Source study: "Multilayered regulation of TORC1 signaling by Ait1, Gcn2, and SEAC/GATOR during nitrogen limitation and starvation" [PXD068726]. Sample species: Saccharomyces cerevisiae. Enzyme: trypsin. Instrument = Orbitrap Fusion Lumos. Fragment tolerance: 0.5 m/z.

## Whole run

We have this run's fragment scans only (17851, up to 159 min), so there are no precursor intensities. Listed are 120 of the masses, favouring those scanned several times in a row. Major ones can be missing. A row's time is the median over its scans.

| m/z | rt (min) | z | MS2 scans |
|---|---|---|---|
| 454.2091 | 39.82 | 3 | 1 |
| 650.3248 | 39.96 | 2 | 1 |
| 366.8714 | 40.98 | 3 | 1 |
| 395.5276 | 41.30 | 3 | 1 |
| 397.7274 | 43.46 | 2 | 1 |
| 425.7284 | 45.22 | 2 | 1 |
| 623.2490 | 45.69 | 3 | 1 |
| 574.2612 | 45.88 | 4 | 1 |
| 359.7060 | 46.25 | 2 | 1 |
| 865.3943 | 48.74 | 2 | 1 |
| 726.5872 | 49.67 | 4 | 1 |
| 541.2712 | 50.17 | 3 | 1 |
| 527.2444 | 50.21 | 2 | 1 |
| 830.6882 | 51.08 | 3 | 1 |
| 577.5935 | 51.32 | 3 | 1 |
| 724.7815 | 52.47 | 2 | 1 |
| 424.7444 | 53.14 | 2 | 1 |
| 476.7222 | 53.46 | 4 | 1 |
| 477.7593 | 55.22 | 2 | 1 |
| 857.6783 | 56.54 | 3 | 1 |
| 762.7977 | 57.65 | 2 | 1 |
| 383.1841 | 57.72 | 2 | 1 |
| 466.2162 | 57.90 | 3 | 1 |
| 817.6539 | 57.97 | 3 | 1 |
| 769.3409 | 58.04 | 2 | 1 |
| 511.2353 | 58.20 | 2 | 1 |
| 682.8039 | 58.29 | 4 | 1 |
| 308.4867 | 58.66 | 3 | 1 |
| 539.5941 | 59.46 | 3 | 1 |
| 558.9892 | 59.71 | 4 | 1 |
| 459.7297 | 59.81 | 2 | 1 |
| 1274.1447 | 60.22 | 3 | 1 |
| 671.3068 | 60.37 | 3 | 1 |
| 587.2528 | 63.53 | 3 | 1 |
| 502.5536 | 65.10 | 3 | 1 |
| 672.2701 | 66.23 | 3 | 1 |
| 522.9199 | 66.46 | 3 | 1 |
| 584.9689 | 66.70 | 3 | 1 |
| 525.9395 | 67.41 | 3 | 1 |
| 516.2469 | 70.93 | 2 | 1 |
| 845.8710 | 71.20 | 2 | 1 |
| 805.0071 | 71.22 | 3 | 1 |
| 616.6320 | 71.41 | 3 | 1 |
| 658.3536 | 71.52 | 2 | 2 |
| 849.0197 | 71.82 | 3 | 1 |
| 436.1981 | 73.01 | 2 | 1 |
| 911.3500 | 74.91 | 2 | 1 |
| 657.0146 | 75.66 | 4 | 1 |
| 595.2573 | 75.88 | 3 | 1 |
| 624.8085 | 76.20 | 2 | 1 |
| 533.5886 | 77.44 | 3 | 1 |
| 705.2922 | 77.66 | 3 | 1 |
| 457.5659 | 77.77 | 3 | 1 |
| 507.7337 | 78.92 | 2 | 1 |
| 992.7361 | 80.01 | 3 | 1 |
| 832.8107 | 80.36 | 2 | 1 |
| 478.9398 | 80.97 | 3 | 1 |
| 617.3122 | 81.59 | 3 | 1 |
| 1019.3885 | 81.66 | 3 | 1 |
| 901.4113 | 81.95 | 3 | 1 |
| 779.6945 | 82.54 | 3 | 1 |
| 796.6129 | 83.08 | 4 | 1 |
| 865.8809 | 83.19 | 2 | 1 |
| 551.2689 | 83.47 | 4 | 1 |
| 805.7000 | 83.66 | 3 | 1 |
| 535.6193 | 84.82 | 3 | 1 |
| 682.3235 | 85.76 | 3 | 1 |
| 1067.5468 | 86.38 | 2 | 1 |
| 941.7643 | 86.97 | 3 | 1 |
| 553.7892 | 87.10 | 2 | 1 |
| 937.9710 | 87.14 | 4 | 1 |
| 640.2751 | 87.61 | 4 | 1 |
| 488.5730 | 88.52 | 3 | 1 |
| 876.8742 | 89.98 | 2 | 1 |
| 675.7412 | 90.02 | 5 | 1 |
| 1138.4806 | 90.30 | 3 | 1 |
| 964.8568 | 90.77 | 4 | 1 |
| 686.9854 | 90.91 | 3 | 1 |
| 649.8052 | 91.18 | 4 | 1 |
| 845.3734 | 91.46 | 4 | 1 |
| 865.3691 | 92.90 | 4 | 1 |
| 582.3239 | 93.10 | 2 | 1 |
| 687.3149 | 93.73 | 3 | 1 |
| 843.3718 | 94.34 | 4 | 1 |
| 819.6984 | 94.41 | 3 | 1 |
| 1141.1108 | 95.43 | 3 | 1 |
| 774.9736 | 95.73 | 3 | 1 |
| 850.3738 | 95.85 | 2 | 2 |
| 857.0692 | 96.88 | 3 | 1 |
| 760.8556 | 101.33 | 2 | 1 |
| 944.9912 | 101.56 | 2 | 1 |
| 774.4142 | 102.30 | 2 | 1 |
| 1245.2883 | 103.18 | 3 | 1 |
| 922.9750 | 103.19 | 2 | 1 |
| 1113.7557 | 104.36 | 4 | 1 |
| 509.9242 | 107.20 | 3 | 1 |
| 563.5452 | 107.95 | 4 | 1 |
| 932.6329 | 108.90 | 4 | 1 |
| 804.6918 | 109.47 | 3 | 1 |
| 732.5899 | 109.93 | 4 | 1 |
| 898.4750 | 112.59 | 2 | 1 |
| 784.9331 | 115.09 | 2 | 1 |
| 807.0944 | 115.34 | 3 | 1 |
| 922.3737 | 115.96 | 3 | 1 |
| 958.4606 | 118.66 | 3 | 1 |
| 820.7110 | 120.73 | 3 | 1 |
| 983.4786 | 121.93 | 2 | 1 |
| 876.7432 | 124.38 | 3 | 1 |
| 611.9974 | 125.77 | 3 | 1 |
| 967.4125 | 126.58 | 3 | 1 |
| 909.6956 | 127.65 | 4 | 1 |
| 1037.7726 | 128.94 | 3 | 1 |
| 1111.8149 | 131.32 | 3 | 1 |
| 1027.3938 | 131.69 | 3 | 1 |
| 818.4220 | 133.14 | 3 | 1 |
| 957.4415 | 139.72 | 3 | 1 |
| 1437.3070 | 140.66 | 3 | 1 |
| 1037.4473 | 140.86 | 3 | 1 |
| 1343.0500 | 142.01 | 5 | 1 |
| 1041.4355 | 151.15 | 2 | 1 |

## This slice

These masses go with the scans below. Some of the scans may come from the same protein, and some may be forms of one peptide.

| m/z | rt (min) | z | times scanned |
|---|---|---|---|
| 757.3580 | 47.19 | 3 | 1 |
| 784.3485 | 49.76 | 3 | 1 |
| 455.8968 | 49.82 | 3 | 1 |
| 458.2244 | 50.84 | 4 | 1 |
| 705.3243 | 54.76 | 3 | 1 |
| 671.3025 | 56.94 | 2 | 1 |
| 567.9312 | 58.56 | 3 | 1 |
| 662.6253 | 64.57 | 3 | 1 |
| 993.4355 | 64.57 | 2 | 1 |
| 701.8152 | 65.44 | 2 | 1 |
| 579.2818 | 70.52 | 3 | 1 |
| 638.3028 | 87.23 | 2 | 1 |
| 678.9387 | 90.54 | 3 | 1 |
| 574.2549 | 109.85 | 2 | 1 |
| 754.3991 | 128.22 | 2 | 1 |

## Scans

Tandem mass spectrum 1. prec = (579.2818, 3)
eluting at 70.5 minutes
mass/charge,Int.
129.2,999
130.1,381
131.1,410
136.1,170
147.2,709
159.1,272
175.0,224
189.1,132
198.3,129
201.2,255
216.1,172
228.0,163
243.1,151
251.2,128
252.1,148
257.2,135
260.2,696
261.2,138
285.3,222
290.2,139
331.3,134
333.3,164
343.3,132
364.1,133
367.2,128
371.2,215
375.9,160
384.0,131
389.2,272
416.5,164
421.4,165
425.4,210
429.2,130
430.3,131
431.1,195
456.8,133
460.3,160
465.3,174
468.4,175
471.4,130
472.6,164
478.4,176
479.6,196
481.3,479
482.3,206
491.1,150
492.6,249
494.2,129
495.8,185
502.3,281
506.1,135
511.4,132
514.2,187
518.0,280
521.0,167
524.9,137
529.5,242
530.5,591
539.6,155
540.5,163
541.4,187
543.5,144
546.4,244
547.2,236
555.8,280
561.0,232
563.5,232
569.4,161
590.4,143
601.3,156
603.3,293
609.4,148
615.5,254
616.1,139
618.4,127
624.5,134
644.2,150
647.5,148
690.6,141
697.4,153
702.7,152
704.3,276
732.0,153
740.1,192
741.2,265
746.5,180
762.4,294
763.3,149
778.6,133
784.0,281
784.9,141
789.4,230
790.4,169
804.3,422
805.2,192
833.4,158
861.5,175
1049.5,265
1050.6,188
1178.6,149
Peak annotations:
147.2  y1
260.2  y2
389.2  y3
502.3  y4
603.3  y5
833.4  y7
789.4  y13++
159.1  b2
530.5  b14+++
129.2  y1-H2O
243.1  y2-NH3
371.2  y3-H2O
1049.5  y9-H3PO4
228.0  b3-H2O
131.1  a2
1050.6  y9-H3PO4 isotope
Proposed peptide: ASSSKKS[Phospho]FDDTIELK - 70% / ASS[Phospho]SKKSFDDTIELK - 15% / ASSS[Phospho]KKSFDDTIELK - 10%
Protein: Phosphatidylinositol 4-kinase PIK1 (PIK1, P39104)

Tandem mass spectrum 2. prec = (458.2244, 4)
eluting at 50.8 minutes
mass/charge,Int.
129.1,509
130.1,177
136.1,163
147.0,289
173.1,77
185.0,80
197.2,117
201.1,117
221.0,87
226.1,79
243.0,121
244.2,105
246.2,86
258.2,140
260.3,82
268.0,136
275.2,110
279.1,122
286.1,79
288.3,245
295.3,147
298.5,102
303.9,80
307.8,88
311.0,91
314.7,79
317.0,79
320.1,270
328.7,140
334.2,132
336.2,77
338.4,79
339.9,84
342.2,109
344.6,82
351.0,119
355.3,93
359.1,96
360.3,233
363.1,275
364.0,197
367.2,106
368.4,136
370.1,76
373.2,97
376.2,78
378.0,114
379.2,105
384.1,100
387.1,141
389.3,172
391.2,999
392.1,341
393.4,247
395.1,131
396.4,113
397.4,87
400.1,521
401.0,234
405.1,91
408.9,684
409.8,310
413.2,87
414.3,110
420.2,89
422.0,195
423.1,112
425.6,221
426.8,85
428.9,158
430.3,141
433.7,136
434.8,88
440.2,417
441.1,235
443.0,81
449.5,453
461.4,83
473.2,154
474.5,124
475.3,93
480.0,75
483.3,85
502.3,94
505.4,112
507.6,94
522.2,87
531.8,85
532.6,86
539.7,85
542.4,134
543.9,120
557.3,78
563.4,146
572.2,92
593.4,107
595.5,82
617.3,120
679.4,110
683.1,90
Peak annotations:
147.0  y1
275.2  y2
376.2  y3
473.2  y4
320.1  b2
391.2  b3
617.3  b5
129.1  a1 or y1-H2O
679.4  b11++ or y6-H3PO4
136.1  imm. Y
392.1  b3 isotope
Proposed peptide: RYAPETTSFHS[Phospho]PTKK - 75% / RYAPET[Phospho]TSFHSPTKK - 10% / RYAPETT[Phospho]SFHSPTKK - 5%
Protein: ATP-dependent DNA helicase SRS2 (SRS2, P12954)

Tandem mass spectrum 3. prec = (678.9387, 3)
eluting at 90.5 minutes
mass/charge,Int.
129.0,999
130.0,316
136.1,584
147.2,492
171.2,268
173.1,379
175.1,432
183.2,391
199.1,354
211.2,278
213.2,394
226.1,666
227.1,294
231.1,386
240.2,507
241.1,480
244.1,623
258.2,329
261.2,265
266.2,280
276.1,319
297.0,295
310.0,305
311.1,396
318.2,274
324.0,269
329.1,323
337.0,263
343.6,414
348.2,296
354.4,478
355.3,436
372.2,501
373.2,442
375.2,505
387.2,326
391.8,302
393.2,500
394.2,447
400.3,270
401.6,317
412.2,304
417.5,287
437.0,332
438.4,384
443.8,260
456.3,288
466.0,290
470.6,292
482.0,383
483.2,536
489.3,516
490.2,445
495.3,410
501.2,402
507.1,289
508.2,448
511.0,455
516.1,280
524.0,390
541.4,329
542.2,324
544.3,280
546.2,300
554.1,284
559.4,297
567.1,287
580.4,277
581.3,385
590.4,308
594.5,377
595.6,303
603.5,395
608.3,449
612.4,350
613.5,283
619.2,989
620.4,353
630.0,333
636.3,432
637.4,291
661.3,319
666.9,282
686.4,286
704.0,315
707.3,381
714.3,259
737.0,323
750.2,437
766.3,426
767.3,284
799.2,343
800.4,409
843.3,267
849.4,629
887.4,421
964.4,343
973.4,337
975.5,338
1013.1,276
Peak annotations:
147.2  y1
261.2  y2
375.2  y3
490.2  y4
619.2  y5
766.3  y6
258.2  b2
372.2  b3
501.2  b4
973.4  b8
849.4  y7-H3PO4
714.3  b6-NH3
843.3  b7-NH3
620.4  y5 isotope
Proposed peptide: EQNEETELDT[Phospho]FEDNNK - 95%
Protein: Pescadillo homolog (NOP7, P53261)

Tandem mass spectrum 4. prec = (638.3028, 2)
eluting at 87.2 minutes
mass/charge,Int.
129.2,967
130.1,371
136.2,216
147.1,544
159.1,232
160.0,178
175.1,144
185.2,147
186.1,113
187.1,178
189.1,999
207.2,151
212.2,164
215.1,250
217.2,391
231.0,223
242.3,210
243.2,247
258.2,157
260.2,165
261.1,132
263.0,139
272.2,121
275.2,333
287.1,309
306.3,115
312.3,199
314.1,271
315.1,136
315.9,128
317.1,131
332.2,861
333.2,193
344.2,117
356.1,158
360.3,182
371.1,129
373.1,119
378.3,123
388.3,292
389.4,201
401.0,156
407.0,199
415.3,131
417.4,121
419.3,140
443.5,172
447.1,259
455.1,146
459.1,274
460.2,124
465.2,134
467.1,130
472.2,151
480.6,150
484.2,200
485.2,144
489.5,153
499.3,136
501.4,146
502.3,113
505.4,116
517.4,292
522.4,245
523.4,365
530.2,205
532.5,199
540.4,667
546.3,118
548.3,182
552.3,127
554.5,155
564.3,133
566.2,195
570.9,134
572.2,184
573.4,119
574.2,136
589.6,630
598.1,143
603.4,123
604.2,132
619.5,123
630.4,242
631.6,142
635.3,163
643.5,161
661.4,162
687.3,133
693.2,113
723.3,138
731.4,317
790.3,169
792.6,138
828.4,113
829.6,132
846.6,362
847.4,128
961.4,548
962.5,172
Peak annotations:
147.1  y1
275.2  y2
388.3  y3
517.4  y4
630.4  y5
731.4  y6
846.6  y7
961.4  y8
217.2  b2-H3PO4
332.2  b3-H3PO4
447.1  b4-H3PO4
790.3  b7-H3PO4
287.1  a2
589.6  parent-H3PO4++
847.4  y7 isotope
962.5  y8 isotope
Proposed peptide: S[Phospho]FDDTIELKK - 99%
Protein: Phosphatidylinositol 4-kinase PIK1 (PIK1, P39104)

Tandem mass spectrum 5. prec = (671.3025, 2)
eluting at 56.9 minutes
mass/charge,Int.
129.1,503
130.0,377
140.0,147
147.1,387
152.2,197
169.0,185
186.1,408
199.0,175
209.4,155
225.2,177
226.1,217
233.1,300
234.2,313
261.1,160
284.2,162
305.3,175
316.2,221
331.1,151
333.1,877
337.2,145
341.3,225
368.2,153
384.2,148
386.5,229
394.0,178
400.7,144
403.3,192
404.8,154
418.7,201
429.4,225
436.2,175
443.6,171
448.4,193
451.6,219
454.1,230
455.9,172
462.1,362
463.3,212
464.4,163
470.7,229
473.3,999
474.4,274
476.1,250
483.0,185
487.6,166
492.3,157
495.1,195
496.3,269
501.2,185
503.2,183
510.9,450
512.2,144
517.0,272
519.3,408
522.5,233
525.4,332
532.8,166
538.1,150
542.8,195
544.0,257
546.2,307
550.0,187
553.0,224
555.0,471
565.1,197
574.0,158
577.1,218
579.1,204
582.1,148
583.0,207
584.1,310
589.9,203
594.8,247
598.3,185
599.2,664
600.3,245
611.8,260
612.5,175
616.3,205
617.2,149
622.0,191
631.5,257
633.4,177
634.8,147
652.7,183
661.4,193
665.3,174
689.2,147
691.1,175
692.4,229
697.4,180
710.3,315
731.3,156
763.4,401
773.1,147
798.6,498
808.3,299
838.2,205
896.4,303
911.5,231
Peak annotations:
147.1  y1
234.2  y2
305.3  y3
473.3  y5
697.4  y7
896.4  y9
186.1  b2
333.1  b3
129.1  y1-H2O
911.5  y10-H3PO4
316.2  b3-NH3
474.4  y5 isotope
Proposed peptide: ANM[Oxidation]LAQGS[Phospho]PAASK - 99%
Protein: Carbon catabolite-derepressing protein kinase (SNF1, P06782)

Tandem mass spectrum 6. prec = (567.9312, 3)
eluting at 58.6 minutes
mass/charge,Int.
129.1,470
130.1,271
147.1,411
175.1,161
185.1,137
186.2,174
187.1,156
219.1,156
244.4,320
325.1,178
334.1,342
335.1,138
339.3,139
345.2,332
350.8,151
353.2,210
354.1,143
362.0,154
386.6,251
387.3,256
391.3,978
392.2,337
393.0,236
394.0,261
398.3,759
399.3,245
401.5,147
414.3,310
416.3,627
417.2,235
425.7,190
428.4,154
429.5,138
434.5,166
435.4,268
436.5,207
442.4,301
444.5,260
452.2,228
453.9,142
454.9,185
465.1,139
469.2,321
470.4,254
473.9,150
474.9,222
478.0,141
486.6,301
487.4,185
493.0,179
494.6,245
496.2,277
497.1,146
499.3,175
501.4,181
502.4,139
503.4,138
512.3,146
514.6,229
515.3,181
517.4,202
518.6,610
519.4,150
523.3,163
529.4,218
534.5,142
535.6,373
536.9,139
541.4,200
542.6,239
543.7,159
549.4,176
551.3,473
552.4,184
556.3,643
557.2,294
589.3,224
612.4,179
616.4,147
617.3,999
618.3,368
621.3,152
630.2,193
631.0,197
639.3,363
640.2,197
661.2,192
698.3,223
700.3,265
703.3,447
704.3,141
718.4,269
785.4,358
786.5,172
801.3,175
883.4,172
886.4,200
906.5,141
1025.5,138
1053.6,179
Peak annotations:
147.1  y1
345.2  y3
512.3  y4
883.4  y7
442.4  y7++
493.0  y8++
391.3  b3
617.3  b5
718.4  b6
906.5  b8
453.9  b8++
1053.6  b9
414.3  y4-H3PO4
551.3  y5-H3PO4
698.3  y6-H3PO4
700.3  b6-H2O
630.2  b11-H3PO4++
129.1  a1 or y1-H2O
535.6  parent-H3PO4+++
392.2  b3 isotope
552.4  y5-H3PO4 isotope
618.3  b5 isotope
Proposed peptide: RYAPETTSFHS[Phospho]PTK - 95% / RYAPETTSFHSPT[Phospho]K - 5%
Protein: ATP-dependent DNA helicase SRS2 (SRS2, P12954)

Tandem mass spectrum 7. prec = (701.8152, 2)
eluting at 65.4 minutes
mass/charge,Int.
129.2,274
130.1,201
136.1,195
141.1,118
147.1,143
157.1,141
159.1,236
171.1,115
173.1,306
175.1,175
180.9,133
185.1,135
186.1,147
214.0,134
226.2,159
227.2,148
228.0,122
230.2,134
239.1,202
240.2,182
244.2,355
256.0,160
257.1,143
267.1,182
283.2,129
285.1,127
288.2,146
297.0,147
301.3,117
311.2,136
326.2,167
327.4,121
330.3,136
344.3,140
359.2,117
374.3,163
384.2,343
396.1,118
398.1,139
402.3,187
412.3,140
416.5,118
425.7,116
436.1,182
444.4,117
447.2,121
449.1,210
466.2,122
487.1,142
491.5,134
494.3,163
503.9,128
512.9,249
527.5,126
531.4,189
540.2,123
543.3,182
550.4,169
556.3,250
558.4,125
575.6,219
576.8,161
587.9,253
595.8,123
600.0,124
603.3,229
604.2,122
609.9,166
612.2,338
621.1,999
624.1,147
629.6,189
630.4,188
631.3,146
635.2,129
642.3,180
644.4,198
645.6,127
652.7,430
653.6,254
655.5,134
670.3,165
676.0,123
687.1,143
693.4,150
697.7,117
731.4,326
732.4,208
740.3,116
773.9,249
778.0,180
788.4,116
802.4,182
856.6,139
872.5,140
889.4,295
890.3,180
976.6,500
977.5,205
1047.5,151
Peak annotations:
147.1  y1
244.2  y2
402.3  y4
531.4  y5
644.4  y6
731.4  y7
802.4  y8
889.4  y9
976.6  y10
1047.5  y11
226.2  y2-H2O
384.2  y4-H2O
171.1  b2-H3PO4
872.5  y9-NH3 or b9
652.7  parent-H3PO4++
890.3  y9 isotope
977.5  y10 isotope
Proposed peptide: TS[Phospho]SASSASLEGTPK - 50% / T[Phospho]SSASSASLEGTPK - 35% / TSS[Phospho]ASSASLEGTPK - 10%
Protein: Phosphatidylinositol 4-kinase PIK1 (PIK1, P39104)

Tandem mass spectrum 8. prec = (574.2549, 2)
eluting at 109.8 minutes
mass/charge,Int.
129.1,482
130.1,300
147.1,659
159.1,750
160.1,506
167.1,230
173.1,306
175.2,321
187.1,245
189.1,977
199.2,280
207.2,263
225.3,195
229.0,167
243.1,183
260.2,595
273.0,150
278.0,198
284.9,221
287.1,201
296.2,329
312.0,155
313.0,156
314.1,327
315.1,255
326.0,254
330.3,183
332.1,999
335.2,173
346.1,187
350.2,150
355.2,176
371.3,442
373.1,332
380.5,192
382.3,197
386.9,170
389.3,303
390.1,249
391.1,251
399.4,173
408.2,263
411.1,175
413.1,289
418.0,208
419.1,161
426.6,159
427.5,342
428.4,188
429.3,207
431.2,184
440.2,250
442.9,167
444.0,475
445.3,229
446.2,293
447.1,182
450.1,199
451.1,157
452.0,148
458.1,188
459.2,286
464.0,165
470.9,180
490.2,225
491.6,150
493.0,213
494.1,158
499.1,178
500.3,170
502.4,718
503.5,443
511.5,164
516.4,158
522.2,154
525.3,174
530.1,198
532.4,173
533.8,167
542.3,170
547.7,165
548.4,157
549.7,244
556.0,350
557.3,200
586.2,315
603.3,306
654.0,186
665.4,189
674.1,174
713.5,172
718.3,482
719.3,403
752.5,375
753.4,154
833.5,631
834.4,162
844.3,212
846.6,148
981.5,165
Compared with scan 4, this peptide measures about 128.10 Da lighter. Shared peaks include scan 4's y1. Shifted by that mass: scan 4's y3 to 260.2 (y2 here), y4 to 389.3 (y3 here), y5 to 502.4 (y4 here), y6 to 603.3 (y5 here), y7 to 718.3 (y6 here).
Peak annotations:
147.1  y1
260.2  y2
389.3  y3
502.4  y4
603.3  y5
718.3  y6
833.5  y7
315.1  b2
129.1  y1-H2O
332.1  b3-H3PO4
287.1  a2
525.3  parent-H3PO4++
834.4  y7 isotope
Proposed peptide: S[Phospho]FDDTIELK - 99%
Protein: Phosphatidylinositol 4-kinase PIK1 (PIK1, P39104)

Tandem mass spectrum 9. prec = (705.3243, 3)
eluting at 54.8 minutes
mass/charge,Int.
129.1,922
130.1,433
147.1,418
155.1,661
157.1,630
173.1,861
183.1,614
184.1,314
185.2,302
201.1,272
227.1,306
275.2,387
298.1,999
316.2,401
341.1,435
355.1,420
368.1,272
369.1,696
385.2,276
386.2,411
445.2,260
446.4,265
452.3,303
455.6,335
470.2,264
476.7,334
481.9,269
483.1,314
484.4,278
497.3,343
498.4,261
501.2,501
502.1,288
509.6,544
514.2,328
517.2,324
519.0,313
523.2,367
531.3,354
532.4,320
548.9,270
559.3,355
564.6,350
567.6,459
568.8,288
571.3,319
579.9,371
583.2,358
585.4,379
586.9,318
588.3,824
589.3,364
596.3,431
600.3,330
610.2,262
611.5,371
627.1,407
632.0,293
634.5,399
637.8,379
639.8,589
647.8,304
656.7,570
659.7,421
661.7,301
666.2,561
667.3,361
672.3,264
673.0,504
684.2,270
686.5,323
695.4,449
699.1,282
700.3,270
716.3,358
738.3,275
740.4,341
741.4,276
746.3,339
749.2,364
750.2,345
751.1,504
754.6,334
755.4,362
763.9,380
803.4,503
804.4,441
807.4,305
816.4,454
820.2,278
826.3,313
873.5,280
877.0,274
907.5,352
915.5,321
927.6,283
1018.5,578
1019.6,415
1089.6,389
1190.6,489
Peak annotations:
147.1  y1
275.2  y2
501.2  y4
588.3  y5
716.3  y6
803.4  y7
1018.5  y9
1089.6  y10
1190.6  y11
596.3  y11++
659.7  y12++
695.4  y13++
816.4  y15++
873.5  y16++
369.1  b3
548.9  b10++
763.9  b14++
807.4  b15++
341.1  a3
673.0  parent-H3PO4+++
589.3  y5 isotope
1019.6  y9 isotope
Proposed peptide: S[Phospho]NSDLQAQTASQSQSPEKK - 95%
Protein: Chromatin assembly factor 1 subunit A (RLF2, Q12495)

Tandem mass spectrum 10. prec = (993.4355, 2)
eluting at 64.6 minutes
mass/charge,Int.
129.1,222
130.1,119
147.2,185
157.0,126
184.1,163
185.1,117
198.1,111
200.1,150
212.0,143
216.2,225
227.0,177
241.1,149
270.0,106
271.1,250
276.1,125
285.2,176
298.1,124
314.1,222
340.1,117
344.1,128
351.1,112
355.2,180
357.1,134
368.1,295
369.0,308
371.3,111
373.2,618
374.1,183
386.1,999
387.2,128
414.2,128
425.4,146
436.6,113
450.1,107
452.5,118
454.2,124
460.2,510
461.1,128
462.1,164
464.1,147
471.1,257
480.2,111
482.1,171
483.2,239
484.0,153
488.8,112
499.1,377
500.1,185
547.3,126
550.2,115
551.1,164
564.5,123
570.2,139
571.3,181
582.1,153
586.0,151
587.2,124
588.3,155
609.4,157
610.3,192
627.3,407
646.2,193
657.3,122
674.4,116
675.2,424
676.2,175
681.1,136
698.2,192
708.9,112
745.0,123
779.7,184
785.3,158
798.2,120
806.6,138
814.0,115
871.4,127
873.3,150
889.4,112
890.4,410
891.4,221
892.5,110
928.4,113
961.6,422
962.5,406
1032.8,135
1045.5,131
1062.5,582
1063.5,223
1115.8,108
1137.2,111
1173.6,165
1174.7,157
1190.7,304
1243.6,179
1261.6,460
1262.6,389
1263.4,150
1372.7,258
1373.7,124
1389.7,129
Relative to scan 9, this peptide measures about 128.09 Da lighter. Shared peaks include that scan's b3 and y1. Moved by the same mass: that scan's y4 to 373.2 (y3 here), y5 to 460.2 (y4 here), y6 to 588.3 (y5 here), y7 to 675.2 (y6 here), y9 to 890.4 (y8 here).
Peak annotations:
147.2  y1
276.1  y2
373.2  y3
460.2  y4
588.3  y5
675.2  y6
890.4  y8
961.6  y9
1062.5  y10
1190.7  y11
1261.6  y12
1389.7  y13
369.0  b3
129.1  y1-H2O
355.2  y3-H2O
657.3  y6-H2O
1045.5  y10-NH3
1243.6  y12-H2O
184.1  b2-H3PO4
271.1  b3-H3PO4
351.1  b3-H2O
386.1  b4-H3PO4
499.1  b5-H3PO4
627.3  b6-H3PO4
698.2  b7-H3PO4
374.1  y3 isotope
387.2  b4-H3PO4 isotope
461.1  y4 isotope
676.2  y6 isotope
891.4  y8 isotope
1063.5  y10 isotope
1262.6  y12 isotope
Proposed peptide: S[Phospho]NSDLQAQTASQSQSPEK - 85% / SNS[Phospho]DLQAQTASQSQSPEK - 15%
Protein: Chromatin assembly factor 1 subunit A (RLF2, Q12495)

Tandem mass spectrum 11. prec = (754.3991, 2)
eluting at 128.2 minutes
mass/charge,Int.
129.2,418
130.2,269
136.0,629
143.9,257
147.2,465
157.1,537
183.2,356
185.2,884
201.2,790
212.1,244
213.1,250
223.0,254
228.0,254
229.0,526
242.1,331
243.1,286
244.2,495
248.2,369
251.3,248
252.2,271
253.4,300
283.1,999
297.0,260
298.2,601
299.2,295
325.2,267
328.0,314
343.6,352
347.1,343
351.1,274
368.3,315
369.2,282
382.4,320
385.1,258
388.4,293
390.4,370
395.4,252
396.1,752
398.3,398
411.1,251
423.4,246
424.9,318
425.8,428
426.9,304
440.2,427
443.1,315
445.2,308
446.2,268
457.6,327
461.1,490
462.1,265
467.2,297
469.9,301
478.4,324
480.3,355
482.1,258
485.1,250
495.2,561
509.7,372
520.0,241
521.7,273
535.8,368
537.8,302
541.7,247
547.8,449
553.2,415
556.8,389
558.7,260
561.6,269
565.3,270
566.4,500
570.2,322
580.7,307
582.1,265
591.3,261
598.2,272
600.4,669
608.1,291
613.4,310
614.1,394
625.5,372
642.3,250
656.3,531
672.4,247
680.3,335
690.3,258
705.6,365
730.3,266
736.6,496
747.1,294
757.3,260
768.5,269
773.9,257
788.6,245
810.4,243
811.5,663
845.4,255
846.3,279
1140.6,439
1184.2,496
Peak annotations:
147.2  y1
248.2  y2
390.4  y4
461.1  y5
730.3  y8
845.4  y9
423.4  y9++
185.2  b2
298.2  b3
385.1  b4
482.1  b5
565.3  b6-H3PO4
680.3  b7-H3PO4
157.1  a2
705.6  parent-H3PO4++
Proposed peptide: ALLSPT[Phospho]DLGVAAATK - 65% / ALLS[Phospho]PTDLGVAAATK - 30%
Protein: Nucleus export protein BRL1 (BRL1, P38770)

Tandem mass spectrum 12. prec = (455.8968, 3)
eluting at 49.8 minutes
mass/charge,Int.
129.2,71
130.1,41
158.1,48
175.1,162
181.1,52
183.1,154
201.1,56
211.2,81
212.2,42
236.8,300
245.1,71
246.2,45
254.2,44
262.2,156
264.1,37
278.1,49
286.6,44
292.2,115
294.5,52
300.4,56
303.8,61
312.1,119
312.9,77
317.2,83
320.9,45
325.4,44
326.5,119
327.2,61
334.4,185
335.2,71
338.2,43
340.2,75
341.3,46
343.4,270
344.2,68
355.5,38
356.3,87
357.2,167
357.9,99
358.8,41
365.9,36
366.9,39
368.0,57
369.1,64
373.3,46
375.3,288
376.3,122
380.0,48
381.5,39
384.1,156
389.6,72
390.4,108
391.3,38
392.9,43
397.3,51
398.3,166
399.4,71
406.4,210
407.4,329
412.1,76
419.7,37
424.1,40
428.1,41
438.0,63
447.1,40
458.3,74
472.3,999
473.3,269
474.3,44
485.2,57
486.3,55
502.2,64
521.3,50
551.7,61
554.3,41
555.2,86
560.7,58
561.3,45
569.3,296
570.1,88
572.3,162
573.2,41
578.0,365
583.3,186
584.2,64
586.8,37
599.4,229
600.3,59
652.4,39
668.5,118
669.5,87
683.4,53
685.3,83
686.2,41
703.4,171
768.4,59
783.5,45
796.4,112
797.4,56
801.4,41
Peak annotations:
175.1  y1
262.2  y2
472.3  y4
236.8  y4++
485.2  b4
599.4  b5
578.0  y10-H3PO4++
356.3  a3
473.3  y4 isotope
Proposed peptide: LNRTNS[Phospho]QPLSR - 95% / LNRT[Phospho]NSQPLSR - 5%
Protein: Phosphatidylinositol 4-kinase PIK1 (PIK1, P39104)

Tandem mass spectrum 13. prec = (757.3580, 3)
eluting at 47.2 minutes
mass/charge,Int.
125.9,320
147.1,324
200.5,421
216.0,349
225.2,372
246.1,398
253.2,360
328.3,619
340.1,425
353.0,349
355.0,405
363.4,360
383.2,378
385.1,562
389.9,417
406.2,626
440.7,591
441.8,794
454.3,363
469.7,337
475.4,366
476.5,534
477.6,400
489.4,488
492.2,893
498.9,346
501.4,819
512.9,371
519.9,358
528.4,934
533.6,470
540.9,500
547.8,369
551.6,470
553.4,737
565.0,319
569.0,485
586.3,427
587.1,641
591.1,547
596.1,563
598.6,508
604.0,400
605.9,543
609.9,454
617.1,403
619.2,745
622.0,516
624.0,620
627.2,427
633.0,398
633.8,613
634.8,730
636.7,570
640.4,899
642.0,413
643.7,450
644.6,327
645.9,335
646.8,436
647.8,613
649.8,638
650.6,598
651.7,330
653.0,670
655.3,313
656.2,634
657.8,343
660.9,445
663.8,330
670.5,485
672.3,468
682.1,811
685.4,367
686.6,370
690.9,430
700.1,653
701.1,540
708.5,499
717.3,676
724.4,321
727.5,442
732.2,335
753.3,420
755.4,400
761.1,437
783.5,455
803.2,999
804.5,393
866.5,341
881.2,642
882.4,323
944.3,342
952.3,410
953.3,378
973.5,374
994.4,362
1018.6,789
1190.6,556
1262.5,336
Against scan 9, the neutral mass is about 156.10 Da heavier. Recurring here: scan 9's y1, y4, y9, y11 and y11++.
Peak annotations:
147.1  y1
501.4  y4
1018.6  y9
1190.6  y11
596.1  y11++
640.4  b5
753.3  b6
952.3  b8
670.5  b12++
Proposed peptide: RS[Phospho]NSDLQAQTASQSQSPEKK - 60% / RSNS[Phospho]DLQAQTASQSQSPEKK - 30%
Protein: Chromatin assembly factor 1 subunit A (RLF2, Q12495)

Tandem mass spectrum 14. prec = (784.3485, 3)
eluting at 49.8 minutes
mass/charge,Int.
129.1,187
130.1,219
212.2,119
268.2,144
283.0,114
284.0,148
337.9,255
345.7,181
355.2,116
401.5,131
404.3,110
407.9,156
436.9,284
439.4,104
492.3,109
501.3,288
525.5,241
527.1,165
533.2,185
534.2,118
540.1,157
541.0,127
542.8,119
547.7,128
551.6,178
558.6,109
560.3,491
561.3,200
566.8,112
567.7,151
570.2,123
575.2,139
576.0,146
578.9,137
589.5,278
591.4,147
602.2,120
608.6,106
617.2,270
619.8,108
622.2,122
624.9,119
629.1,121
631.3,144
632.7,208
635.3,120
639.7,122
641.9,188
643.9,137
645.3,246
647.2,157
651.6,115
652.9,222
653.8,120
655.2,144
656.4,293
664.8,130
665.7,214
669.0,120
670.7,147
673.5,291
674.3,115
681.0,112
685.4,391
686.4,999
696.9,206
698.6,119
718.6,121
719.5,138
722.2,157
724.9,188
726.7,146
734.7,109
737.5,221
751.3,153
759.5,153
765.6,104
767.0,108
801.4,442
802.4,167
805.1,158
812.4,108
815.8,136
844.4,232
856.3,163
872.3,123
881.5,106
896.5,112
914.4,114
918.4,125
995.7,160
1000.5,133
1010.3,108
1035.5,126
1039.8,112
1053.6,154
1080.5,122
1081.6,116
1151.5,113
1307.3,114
Peak annotations:
404.3  y3
501.3  y4
560.3  b5
673.5  b6
801.4  b7
401.5  b7++
436.9  b8++
1000.5  b9
551.6  b10++
1080.5  y9-H3PO4
656.4  b6-NH3
685.4  b13-H2O++
1053.6  b19-H3PO4++
129.1  a1 or y1-H2O
561.3  b5 isotope
674.3  b6 isotope
802.4  b7 isotope
Proposed peptide: RSNSDLQAQTASQS[Phospho]QS[Phospho]PEKK picked at isotope +1 - 70% / RSNSDLQAQTAS[Phospho]QSQS[Phospho]PEKK picked at isotope +1 - 25%
Protein: Chromatin assembly factor 1 subunit A (RLF2, Q12495)

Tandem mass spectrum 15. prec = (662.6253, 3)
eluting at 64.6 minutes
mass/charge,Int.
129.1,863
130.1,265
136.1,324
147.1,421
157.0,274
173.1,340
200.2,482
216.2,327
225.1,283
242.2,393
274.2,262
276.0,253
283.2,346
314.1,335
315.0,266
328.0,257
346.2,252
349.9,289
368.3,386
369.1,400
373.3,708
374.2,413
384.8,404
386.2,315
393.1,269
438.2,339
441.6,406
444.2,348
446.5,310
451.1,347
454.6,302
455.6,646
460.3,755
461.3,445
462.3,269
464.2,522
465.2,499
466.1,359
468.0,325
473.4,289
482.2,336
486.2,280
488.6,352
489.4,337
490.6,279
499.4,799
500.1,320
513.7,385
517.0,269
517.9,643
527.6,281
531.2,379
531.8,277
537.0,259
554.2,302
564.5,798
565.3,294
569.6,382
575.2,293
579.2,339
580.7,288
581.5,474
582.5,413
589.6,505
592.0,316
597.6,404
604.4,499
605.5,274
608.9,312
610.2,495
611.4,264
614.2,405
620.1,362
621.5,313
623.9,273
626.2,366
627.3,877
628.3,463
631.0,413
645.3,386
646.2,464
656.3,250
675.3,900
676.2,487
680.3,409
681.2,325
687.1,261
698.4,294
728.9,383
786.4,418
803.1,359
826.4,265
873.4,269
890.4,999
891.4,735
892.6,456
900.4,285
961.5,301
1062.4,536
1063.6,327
The same neutral mass as scan 10, at another charge and at about the same time. Shared peaks include that scan's y1, y2, y3, y4, y6, y8, y9 and y10.
Peak annotations:
147.1  y1
276.0  y2
373.3  y3
460.3  y4
675.3  y6
890.4  y8
961.5  y9
1062.4  y10
531.8  y10++
369.1  b3
656.3  b12++
129.1  y1-H2O
873.4  y8-NH3
627.3  b6-H3PO4
698.4  b7-H3PO4
826.4  b8-H3PO4
628.3  b6-H3PO4 isotope
676.2  y6 isotope
891.4  y8 isotope
1063.6  y10 isotope
Proposed peptide: S[Phospho]NSDLQAQTASQSQSPEK - 95% / SNS[Phospho]DLQAQTASQSQSPEK - 5%
Protein: Chromatin assembly factor 1 subunit A (RLF2, Q12495)

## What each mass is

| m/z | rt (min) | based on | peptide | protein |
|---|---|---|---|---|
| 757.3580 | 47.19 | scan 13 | RS[Phospho]NSDLQAQTASQSQSPEKK (site uncertain) | RLF2 |
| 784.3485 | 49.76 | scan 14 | RSNSDLQAQTASQS[Phospho]QS[Phospho]PEKK picked at isotope +1 (site uncertain) | RLF2 |
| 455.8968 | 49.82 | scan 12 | LNRTNS[Phospho]QPLSR (site uncertain) | PIK1 |
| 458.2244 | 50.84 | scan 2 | RYAPETTSFHS[Phospho]PTKK (site uncertain) | SRS2 |
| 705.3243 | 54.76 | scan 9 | S[Phospho]NSDLQAQTASQSQSPEKK | RLF2 |
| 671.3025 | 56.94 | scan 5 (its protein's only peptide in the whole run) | ANM[Oxidation]LAQGS[Phospho]PAASK | SNF1 (rests on one peptide) |
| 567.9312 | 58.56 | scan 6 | RYAPETTSFHS[Phospho]PTK (site uncertain) | SRS2 |
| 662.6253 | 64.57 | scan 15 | S[Phospho]NSDLQAQTASQSQSPEK (site uncertain) | RLF2 |
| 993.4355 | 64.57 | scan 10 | S[Phospho]NSDLQAQTASQSQSPEK (site uncertain) | RLF2 |
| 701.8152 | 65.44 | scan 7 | TS[Phospho]SASSASLEGTPK (site uncertain) | PIK1 |
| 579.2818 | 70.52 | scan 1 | ASSSKKS[Phospho]FDDTIELK (site uncertain) | PIK1 |
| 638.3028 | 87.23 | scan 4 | S[Phospho]FDDTIELKK | PIK1 |
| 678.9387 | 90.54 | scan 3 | EQNEETELDT[Phospho]FEDNNK | NOP7 |
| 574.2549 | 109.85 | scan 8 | S[Phospho]FDDTIELK | PIK1 |
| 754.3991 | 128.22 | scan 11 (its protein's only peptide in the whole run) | ALLSPT[Phospho]DLGVAAATK (site uncertain) | BRL1 (rests on one peptide) |

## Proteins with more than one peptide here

- Scans 1, 4, 7, 8 and 12: 5 peptides of Phosphatidylinositol 4-kinase PIK1 (PIK1, P39104). These scans cover residues 4-19 and 377-401 of its 1066 residues.
- Scans 2 and 6: 2 peptides of ATP-dependent DNA helicase SRS2 (SRS2, P12954). These scans cover residues 883-897 of its 1174 residues.
- Scans 9, 10, 13, 14 and 15: 3 peptides of Chromatin assembly factor 1 subunit A (RLF2, Q12495). These scans cover residues 500-519 of its 606 residues.